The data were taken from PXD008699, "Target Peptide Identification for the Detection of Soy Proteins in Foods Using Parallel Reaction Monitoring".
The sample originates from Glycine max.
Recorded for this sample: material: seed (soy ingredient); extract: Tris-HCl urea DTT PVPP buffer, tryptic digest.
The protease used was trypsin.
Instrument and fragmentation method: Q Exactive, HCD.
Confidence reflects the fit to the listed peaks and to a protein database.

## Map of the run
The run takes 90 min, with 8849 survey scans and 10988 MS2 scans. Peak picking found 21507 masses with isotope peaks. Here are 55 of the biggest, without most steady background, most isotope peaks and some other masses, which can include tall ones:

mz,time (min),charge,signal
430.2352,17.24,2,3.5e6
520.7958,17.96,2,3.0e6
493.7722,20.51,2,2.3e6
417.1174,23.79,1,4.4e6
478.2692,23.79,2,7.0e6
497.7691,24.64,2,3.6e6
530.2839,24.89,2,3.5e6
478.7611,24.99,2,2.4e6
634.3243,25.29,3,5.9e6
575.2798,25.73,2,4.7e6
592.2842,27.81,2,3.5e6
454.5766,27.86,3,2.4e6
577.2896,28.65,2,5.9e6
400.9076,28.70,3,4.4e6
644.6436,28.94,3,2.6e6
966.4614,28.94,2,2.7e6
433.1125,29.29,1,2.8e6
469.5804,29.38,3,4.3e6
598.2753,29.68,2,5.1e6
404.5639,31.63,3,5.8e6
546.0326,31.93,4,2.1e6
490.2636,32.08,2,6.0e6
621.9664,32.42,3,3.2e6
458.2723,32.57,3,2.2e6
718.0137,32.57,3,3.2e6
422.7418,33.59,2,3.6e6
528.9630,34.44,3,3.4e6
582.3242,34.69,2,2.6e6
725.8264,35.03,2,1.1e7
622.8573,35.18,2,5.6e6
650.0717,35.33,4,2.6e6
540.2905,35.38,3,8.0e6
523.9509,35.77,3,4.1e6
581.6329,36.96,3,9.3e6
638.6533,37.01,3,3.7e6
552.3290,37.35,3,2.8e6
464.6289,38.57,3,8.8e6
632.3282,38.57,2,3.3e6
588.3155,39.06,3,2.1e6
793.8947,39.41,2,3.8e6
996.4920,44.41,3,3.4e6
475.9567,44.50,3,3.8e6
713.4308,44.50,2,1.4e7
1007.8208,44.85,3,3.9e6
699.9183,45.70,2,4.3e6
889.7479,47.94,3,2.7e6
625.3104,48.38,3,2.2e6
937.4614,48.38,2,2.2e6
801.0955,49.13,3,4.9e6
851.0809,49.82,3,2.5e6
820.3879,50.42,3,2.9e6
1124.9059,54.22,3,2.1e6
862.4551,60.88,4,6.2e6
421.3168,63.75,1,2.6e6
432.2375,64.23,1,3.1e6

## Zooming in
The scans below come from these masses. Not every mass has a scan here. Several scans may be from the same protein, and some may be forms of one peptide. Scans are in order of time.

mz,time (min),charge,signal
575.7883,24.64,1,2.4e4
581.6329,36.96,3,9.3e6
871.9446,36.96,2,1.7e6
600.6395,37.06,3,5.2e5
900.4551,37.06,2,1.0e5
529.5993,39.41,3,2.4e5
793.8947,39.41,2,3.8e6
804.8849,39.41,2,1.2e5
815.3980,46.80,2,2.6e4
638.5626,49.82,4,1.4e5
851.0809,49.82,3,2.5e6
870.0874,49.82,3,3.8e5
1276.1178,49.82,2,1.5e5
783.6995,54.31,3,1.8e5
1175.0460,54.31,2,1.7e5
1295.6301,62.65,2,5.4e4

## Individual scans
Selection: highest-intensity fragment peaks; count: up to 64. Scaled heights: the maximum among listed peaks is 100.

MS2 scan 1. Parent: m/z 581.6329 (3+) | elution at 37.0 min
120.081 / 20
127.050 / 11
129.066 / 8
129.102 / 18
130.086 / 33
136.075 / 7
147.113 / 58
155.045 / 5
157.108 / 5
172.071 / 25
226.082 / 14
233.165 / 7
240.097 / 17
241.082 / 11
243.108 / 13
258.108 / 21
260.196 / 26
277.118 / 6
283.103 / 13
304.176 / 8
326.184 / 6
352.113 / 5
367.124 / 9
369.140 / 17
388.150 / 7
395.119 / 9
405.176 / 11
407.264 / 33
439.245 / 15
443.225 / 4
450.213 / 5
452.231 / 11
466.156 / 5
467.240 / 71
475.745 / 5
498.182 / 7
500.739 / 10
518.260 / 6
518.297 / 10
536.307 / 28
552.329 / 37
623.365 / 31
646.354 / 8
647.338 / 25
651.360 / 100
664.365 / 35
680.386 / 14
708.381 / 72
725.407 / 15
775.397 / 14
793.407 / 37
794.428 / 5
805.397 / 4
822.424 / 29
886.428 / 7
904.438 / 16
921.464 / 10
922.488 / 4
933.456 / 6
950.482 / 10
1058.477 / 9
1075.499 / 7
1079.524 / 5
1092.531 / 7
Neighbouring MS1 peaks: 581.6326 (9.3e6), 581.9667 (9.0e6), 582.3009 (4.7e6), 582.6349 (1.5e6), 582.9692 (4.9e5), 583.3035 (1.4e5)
Ion assignments:
* 120.081 = F immonium
* 129.066 = int AG
* 129.102 = y1-18
* 130.086 = y1-17
* 136.075 = Y immonium
* 147.113 = y1
* 172.071 = int GN
* 240.097 = int QE-18
* 243.108 = int NQ
* 258.108 = int QE
* 260.196 = y2
* 277.118 = int EF
* 304.176 = b2
* 326.184 = b5^2
* 405.176 = int QEF
* 407.264 = y3
* 439.245 = a3
* 450.213 = b3-17
* 452.231 = y7-18^2
* 467.240 = b3
* 475.745 = b8^2
* 518.260 = y8^2
* 518.297 = y4-18
* 536.307 = y4
* 623.365 = a5
* 646.354 = y5-18
* 647.338 = y5-17
* 651.360 = b5
* 664.365 = y5
* 680.386 = a6
* 708.381 = b6
* 775.397 = y6-18
* 793.407 = y6
* 794.428 = a7
* 805.397 = b7-17
* 822.424 = b7
* 904.438 = y7-17
* 921.464 = y7
* 922.488 = a8
* 933.456 = b8-17
* 950.482 = b8
* 1075.499 = y9-17
* 1079.524 = b9
* 1092.531 = y9
Candidates: {"RFYLAGNQEQEFLK": 0.99}

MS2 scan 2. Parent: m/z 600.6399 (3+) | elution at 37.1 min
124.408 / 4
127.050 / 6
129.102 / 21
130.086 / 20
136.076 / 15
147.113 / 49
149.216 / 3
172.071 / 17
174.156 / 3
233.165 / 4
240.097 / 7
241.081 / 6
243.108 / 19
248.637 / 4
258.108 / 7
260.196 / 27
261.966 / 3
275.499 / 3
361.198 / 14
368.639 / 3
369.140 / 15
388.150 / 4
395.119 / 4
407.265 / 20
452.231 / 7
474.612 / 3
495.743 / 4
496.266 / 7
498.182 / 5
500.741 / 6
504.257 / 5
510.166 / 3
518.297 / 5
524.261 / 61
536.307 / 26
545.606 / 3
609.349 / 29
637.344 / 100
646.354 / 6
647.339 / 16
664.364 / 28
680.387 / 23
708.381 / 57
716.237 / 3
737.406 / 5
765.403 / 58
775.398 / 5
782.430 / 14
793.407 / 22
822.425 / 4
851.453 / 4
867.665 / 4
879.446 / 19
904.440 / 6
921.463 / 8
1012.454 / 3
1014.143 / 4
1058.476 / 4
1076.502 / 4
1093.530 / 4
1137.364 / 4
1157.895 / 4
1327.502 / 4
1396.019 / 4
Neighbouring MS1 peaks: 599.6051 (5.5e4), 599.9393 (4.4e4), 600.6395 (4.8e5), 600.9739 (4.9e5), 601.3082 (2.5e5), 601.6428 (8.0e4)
Relative to scan 1, the neutral mass is about 57.02 Da heavier. Recurring here: that scan's y1, y2, y3, y4, y5, y6 and y7. Shifted by that mass: that scan's b2 to 361.198, b3 to 524.261, b5 to 708.381, b6 to 765.403, b7 to 879.446.
Ion assignments:
* 129.102 = y1-18
* 130.086 = y1-17
* 136.076 = Y immonium
* 147.113 = y1
* 172.071 = int GN
* 240.097 = int QE-18
* 243.108 = int NQ
* 258.108 = int QE
* 260.196 = y2
* 361.198 = b2
* 407.265 = y3
* 452.231 = y7-18^2
* 495.743 = b8-17^2
* 496.266 = a3
* 504.257 = b8^2
* 518.297 = y4-18
* 524.261 = b3
* 536.307 = y4
* 609.349 = a4
* 637.344 = b4
* 646.354 = y5-18
* 647.339 = y5-17
* 664.364 = y5
* 680.387 = a5
* 708.381 = b5
* 737.406 = a6
* 765.403 = b6
* 775.398 = y6-18
* 793.407 = y6
* 851.453 = a7
* 879.446 = b7
* 904.440 = y7-17
* 921.463 = y7
Candidates: {"[+57.0215]-RFYLAGNQEQEFLK": 0.75}

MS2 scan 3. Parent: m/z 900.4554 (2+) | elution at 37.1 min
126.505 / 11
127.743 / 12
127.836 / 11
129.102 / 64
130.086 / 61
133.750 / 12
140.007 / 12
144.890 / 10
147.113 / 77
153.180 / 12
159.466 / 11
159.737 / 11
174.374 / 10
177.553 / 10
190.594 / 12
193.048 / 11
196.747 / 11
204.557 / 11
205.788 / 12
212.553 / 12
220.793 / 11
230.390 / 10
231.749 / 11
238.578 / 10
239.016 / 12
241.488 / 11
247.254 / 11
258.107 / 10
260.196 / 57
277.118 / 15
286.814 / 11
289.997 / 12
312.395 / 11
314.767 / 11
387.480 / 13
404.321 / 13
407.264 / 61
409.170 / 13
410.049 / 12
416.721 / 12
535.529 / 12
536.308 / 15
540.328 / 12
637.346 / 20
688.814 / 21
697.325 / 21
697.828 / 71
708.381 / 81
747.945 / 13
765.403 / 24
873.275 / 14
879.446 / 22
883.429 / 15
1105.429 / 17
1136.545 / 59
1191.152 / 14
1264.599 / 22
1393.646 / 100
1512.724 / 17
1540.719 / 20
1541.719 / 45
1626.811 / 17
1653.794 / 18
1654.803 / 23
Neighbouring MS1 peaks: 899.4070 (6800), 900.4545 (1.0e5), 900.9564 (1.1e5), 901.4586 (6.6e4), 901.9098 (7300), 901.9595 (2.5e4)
Ion assignments:
* 129.102 = y1-18
* 130.086 = y1-17
* 147.113 = y1
* 258.107 = int QE
* 260.196 = y2
* 277.118 = int EF
* 407.264 = y3
* 536.308 = y4
* 637.346 = b4
* 688.814 = b11-17^2
* 697.325 = b11^2
* 708.381 = b5
* 765.403 = b6
* 879.446 = b7
* 1136.545 = b9
* 1264.599 = b10
* 1393.646 = b11
* 1512.724 = a12
* 1540.719 = b12
* 1653.794 = b13
* 1654.803 = b13 13C
Candidates: {"[+57.0215]-RFYLAGNQEQEFLK": 0.30}

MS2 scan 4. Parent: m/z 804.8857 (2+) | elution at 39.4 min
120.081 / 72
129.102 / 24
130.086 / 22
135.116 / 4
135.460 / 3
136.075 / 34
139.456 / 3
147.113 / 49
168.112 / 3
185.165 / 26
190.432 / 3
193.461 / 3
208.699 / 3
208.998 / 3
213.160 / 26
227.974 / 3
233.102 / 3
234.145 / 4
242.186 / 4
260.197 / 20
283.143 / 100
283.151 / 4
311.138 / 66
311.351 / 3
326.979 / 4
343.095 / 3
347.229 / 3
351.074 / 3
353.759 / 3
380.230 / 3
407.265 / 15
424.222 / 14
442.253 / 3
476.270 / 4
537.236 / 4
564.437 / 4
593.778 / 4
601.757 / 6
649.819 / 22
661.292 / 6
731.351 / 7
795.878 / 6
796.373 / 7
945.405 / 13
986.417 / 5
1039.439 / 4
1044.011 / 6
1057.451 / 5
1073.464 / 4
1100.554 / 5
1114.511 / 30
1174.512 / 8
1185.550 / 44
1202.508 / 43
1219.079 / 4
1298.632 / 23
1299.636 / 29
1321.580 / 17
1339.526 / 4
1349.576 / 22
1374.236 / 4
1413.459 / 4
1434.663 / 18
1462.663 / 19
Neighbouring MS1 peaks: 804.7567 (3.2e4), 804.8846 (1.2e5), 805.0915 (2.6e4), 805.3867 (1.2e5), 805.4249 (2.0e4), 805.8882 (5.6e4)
Relative to scan 1, this peptide measures about 134.12 Da lighter. The peaks in common include scan 1's y1, y2 and y3. Moved by the same mass: scan 1's b9 to 945.405 (b8 here).
Ion assignments:
* 120.081 = F immonium
* 129.102 = y1-18
* 130.086 = y1-17
* 136.075 = Y immonium
* 147.113 = y1
* 242.186 = y2-18
* 260.197 = y2
* 283.143 = a2
* 311.138 = b2
* 407.265 = y3
* 424.222 = b3
* 649.819 = y11^2
* 731.351 = y12^2
* 795.878 = parent-18^2
* 796.373 = parent-17^2
* 945.405 = b8
* 1073.464 = b9
* 1114.511 = y9
* 1174.512 = a10
* 1185.550 = y10
* 1202.508 = b10
* 1298.632 = y11
* 1299.636 = y11 13C
* 1321.580 = a11
* 1349.576 = b11
* 1434.663 = a12
* 1462.663 = b12
Candidates: {"FYLAGNQEQEFLK with a sodium ion in place of a proton (+21.982 Da) (unlocalised)": 0.90}

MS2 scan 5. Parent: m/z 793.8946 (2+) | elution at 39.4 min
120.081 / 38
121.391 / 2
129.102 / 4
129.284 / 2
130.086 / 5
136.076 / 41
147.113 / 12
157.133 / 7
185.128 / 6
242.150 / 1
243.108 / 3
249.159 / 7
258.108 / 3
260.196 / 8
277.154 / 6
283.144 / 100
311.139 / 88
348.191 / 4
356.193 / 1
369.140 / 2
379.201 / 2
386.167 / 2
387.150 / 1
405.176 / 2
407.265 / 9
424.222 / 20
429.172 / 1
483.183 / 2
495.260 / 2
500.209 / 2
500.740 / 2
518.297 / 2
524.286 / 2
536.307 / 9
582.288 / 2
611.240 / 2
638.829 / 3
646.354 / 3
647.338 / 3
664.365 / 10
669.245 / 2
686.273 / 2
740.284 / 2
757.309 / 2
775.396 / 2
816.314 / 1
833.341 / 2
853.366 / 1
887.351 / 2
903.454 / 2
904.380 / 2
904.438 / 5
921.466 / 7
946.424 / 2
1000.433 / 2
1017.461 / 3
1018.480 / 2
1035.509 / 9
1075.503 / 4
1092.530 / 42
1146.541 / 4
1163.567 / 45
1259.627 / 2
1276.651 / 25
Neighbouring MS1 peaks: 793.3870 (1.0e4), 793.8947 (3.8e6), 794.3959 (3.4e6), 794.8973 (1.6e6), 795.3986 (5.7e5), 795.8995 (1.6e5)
Relative to scan 4, the neutral mass is about 21.98 Da lighter. The peaks in common include that scan's b2, b3, y1, y2 and y3. Shifted by that mass, divided by the ion's charge: scan 4's y9 to 1092.530, y10 to 1163.567, y11 to 1276.651, y11^2 to 638.829.
Ion assignments:
* 120.081 = F immonium
* 129.102 = y1-18
* 130.086 = y1-17
* 136.076 = Y immonium
* 147.113 = y1
* 157.133 = int LA-28
* 185.128 = int LA
* 242.150 = int LAG
* 243.108 = int NQ
* 249.159 = int YL-28
* 258.108 = int QE
* 260.196 = y2
* 277.154 = int YL
* 283.144 = a2
* 311.139 = b2
* 348.191 = int YLA
* 356.193 = int LAGN
* 369.140 = int EQE-18
* 386.167 = int QEQ
* 387.150 = int EQE
* 405.176 = int QEF
* 407.265 = y3
* 424.222 = b3
* 429.172 = int GNQE
* 495.260 = b4
* 500.209 = int NQEQ
* 518.297 = y4-18
* 536.307 = y4
* 582.288 = y10^2
* 638.829 = y11^2
* 646.354 = y5-18
* 647.338 = y5-17
* 664.365 = y5
* 775.396 = y6-18
* 903.454 = y7-18
* 904.438 = y7-17
* 921.466 = y7
* 1018.480 = y8-17
* 1035.509 = y8
* 1075.503 = y9-17
* 1092.530 = y9
* 1146.541 = y10-17
* 1163.567 = y10
* 1259.627 = y11-17
* 1276.651 = y11
Candidates: {"FYLAGNQEQEFLK": 0.99}

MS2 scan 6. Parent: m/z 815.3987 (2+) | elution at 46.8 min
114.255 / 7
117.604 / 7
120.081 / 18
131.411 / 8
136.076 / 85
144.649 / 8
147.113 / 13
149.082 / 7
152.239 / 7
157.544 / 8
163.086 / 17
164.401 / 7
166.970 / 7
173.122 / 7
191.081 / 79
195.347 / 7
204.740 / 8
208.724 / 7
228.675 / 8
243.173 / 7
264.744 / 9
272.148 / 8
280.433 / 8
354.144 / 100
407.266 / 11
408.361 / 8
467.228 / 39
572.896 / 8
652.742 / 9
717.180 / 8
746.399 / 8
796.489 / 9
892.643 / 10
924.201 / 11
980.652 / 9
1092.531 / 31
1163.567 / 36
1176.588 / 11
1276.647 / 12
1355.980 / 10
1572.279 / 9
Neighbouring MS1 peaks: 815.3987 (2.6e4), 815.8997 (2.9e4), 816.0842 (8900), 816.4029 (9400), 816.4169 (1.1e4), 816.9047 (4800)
Relative to scan 5, this peptide measures about 43.01 Da heavier. The peaks in common include that scan's y1, y3, y9, y10 and y11. Shifted by that mass: scan 5's b2 to 354.144, b3 to 467.228.
Ion assignments:
* 120.081 = F immonium
* 136.076 = Y immonium
* 147.113 = y1
* 163.086 = a1
* 191.081 = b1
* 243.173 = y2-17
* 354.144 = b2
* 407.266 = y3
* 467.228 = b3
* 1092.531 = y9
* 1163.567 = y10
* 1276.647 = y11
Candidates: {"[+43.0058]-FYLAGNQEQEFLK": 0.90}

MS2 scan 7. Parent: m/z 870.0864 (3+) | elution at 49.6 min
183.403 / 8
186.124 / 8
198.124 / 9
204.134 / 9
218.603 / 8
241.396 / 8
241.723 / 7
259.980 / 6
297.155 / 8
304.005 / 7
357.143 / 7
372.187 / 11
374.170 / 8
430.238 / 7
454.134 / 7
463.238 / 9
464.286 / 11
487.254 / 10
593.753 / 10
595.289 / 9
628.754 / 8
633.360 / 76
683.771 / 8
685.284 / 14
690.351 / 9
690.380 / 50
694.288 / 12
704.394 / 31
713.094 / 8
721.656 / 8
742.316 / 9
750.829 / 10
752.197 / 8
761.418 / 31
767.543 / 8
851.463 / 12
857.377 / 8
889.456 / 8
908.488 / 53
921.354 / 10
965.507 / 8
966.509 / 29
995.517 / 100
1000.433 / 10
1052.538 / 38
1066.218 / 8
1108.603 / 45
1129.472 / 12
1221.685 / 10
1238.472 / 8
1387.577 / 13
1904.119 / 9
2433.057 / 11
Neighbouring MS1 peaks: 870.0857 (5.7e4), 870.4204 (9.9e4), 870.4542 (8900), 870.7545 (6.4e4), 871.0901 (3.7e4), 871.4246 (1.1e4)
Ion assignments:
* 186.124 = b2
* 204.134 = y3^2
* 297.155 = b3-17
* 372.187 = int GSNI
* 374.170 = int PEF
* 487.254 = int PEFL
* 593.753 = b10^2
* 628.754 = b11-17^2
* 633.360 = y5
* 685.284 = b12-18^2
* 694.288 = b12^2
* 704.394 = y6
* 742.316 = b13-17^2
* 750.829 = b13^2
* 851.463 = y7
* 908.488 = y8
* 995.517 = y9
* 1000.433 = b8
* 1108.603 = y10
* 1129.472 = b9
* 1221.685 = y11
* 1387.577 = b12
Candidates: {"GKQQEEE[+57.0215]NEGSNILSGFAPEFLK": 0.20, "GKQQEE[+57.0215]ENEGSNILSGFAPEFLK": 0.20, "GKQQE[+57.0215]EENEGSNILSGFAPEFLK": 0.20}

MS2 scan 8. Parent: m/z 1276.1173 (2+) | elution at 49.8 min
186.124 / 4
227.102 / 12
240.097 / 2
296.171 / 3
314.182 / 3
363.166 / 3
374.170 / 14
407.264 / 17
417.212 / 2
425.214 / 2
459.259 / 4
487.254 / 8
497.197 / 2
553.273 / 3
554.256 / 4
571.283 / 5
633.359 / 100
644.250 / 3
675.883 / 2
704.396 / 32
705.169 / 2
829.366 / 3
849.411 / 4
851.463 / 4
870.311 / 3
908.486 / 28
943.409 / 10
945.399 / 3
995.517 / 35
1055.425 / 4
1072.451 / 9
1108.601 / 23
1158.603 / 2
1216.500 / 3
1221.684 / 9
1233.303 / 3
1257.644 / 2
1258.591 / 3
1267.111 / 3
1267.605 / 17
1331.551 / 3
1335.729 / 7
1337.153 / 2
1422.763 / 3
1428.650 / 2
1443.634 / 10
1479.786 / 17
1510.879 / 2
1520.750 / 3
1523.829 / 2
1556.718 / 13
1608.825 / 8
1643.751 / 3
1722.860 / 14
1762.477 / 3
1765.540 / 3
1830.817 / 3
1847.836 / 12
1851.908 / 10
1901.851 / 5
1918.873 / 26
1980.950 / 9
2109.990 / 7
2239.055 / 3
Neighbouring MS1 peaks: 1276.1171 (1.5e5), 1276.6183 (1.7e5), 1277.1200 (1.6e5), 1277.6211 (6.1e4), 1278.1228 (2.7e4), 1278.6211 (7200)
Ion assignments:
* 186.124 = b2
* 227.102 = int PE
* 296.171 = b3-18
* 314.182 = b3
* 363.166 = int SGFA
* 374.170 = int PEF
* 407.264 = y3
* 425.214 = b4-17
* 487.254 = int PEFL
* 553.273 = b5-18
* 554.256 = b5-17
* 571.283 = b5
* 633.359 = y5
* 704.396 = y6
* 829.366 = b7
* 851.463 = y7
* 908.486 = y8
* 943.409 = b8
* 995.517 = y9
* 1055.425 = b9-17
* 1072.451 = b9
* 1108.601 = y10
* 1216.500 = b11
* 1221.684 = y11
* 1267.111 = parent-18^2
* 1267.605 = parent-17^2
* 1335.729 = y12
* 1422.763 = y13
* 1443.634 = b13
* 1479.786 = y14
* 1556.718 = b14
* 1608.825 = y15
* 1643.751 = b15
* 1722.860 = y16
* 1830.817 = b17-17
* 1847.836 = b17
* 1851.908 = y17
* 1901.851 = b18-17
* 1918.873 = b18
* 1980.950 = y18
* 2109.990 = y19
Candidates: {"GKQQEEENEGSNILSGFAPEFLK": 0.99}

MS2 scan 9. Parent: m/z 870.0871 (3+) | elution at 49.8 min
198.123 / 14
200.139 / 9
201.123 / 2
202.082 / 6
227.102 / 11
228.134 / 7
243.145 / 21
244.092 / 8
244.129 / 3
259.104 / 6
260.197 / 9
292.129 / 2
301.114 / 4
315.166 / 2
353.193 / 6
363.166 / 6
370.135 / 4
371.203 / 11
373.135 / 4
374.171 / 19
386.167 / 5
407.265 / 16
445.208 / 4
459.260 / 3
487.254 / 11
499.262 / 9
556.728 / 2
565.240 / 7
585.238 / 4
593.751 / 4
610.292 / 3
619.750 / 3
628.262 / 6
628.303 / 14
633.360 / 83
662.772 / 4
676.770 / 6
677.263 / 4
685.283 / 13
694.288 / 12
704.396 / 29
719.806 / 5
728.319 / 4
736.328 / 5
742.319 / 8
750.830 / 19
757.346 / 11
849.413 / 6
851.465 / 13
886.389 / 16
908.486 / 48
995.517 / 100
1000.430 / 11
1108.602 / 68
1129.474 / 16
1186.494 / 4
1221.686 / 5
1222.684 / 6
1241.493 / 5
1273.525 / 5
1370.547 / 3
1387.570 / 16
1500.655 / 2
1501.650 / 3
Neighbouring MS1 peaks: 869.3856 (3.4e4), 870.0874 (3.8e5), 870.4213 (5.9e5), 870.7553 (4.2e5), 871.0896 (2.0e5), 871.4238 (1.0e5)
Ion assignments:
* 200.139 = int NI-28
* 201.123 = int LS
* 202.082 = int SN
* 227.102 = int PE
* 228.134 = int NI
* 243.145 = b2
* 244.092 = int EN
* 259.104 = int GSN
* 260.197 = y2
* 292.129 = int SGF
* 301.114 = int NEG
* 315.166 = int SNI
* 353.193 = b3-18
* 363.166 = int SGFA
* 371.203 = b3
* 373.135 = int EEN
* 374.171 = int PEF
* 386.167 = int QQE
* 407.265 = y3
* 445.208 = int FAPE
* 487.254 = int PEFL
* 499.262 = b4
* 556.728 = b9-17^2
* 565.240 = b9^2
* 585.238 = b10-17^2
* 593.751 = b10^2
* 610.292 = b5-18
* 628.262 = b11-18^2
* 628.303 = b5
* 633.360 = y5
* 685.283 = b12-18^2
* 694.288 = b12^2
* 704.396 = y6
* 742.319 = b13-17^2
* 750.830 = b13^2
* 757.346 = b6
* 851.465 = y7
* 886.389 = b7
* 908.486 = y8
* 995.517 = y9
* 1000.430 = b8
* 1108.602 = y10
* 1129.474 = b9
* 1186.494 = b10
* 1221.686 = y11
* 1222.684 = y11 13C
* 1273.525 = b11
* 1370.547 = b12-17
* 1387.570 = b12
* 1500.655 = b13
* 1501.650 = b13 13C
Candidates: {"GK[+57.0215]QQEEENEGSNILSGFAPEFLK": 0.35, "[+57.0215]-GKQQEEENEGSNILSGFAPEFLK": 0.35}

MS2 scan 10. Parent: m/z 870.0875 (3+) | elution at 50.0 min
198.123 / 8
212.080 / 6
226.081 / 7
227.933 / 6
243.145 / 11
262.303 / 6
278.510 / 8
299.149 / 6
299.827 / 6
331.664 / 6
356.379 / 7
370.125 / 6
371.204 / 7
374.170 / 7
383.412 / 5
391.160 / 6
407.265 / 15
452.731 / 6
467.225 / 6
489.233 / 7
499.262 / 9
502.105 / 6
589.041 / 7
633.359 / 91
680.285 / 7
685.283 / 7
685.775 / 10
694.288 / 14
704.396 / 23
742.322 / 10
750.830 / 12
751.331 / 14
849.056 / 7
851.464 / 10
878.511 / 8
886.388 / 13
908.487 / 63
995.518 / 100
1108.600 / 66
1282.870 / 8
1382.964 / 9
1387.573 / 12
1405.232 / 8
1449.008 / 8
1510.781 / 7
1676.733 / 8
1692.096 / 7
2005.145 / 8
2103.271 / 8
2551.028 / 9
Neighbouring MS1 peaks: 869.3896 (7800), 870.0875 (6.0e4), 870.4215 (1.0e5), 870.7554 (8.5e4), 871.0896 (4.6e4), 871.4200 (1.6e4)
Ion assignments:
* 243.145 = b2
* 371.204 = b3
* 374.170 = int PEF
* 407.265 = y3
* 499.262 = b4
* 633.359 = y5
* 685.283 = b12-18^2
* 685.775 = b12-17^2
* 694.288 = b12^2
* 704.396 = y6
* 742.322 = b13-17^2
* 750.830 = b13^2
* 751.331 = b13^2 13C
* 851.464 = y7
* 886.388 = b7
* 908.487 = y8
* 995.518 = y9
* 1108.600 = y10
* 1387.573 = b12
Candidates: {"GK[+57.0215]QQEEENEGSNILSGFAPEFLK": 0.35, "[+57.0215]-GKQQEEENEGSNILSGFAPEFLK": 0.35}

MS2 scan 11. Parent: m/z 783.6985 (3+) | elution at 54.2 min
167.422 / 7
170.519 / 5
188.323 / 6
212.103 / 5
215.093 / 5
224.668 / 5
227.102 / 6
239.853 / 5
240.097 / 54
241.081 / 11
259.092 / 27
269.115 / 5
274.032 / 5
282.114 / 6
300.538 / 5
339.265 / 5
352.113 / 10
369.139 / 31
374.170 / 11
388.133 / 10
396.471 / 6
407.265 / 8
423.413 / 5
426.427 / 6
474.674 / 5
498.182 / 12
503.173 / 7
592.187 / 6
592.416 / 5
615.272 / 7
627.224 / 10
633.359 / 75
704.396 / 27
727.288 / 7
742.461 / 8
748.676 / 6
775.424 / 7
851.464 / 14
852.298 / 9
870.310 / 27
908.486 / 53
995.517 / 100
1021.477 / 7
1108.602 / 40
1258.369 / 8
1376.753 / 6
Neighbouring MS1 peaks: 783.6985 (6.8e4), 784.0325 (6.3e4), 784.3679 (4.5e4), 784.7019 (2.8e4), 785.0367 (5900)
Against scan 8, this peptide measures about 202.15 Da lighter. Recurring here: scan 8's y3, y5, y6, y7, y8, y9 and y10. Shifted by that mass: scan 8's b5 to 369.139 (b3 here), b7 to 627.224 (b5 here), b9 to 870.310 (b7 here).
Ion assignments:
* 212.103 = a2
* 227.102 = int PE
* 240.097 = b2
* 241.081 = int EE-18
* 259.092 = int EE
* 352.113 = b3-17
* 369.139 = b3
* 374.170 = int PEF
* 388.133 = int EEE
* 407.265 = y3
* 498.182 = b4
* 627.224 = b5
* 633.359 = y5
* 704.396 = y6
* 851.464 = y7
* 852.298 = b7-18
* 870.310 = b7
* 908.486 = y8
* 995.517 = y9
* 1108.602 = y10
Candidates: {"[-17.0265]-QQEEENEGSNILSGFAPEFLK": 0.99}

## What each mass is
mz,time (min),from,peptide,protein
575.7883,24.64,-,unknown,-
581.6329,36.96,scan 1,RFYLAGNQEQEFLK,GY2 (or a close relative)
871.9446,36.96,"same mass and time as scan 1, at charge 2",RFYLAGNQEQEFLK,GY2 (or a close relative)
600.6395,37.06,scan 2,[+57.0215]-RFYLAGNQEQEFLK (uncertain),"GY2 (or a close relative), if the peptide is right"
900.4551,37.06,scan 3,[+57.0215]-RFYLAGNQEQEFLK (only a guess),"GY2 (or a close relative), if the peptide is right"
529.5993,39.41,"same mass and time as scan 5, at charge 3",FYLAGNQEQEFLK,GY2 (or a close relative)
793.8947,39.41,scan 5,FYLAGNQEQEFLK,GY2 (or a close relative)
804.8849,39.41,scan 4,FYLAGNQEQEFLK with a sodium ion in place of a proton (+21.982 Da); the site is not settled,GY2 (or a close relative)
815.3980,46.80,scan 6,[+43.0058]-FYLAGNQEQEFLK,GY2 (or a close relative)
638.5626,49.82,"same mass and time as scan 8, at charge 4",GKQQEEENEGSNILSGFAPEFLK,GY2
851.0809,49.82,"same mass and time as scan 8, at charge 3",GKQQEEENEGSNILSGFAPEFLK,GY2
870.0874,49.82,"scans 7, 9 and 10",GK[+57.0215]QQEEENEGSNILSGFAPEFLK (only a guess),"GY2, if the peptide is right"
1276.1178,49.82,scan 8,GKQQEEENEGSNILSGFAPEFLK,GY2
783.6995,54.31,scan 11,[-17.0265]-QQEEENEGSNILSGFAPEFLK,GY2
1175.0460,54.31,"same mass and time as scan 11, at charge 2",[-17.0265]-QQEEENEGSNILSGFAPEFLK,GY2
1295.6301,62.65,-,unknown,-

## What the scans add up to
- Scans 1, 4, 5, 6, 8 and 11: 4 peptides of Glycinin G2 (GY2, P04405). These scans cover residues 178-191 and 205-227 of its 485 residues. 2 of the peptides could also come from a close relative. Scans 2, 3, 7, 9 and 10 may belong here too.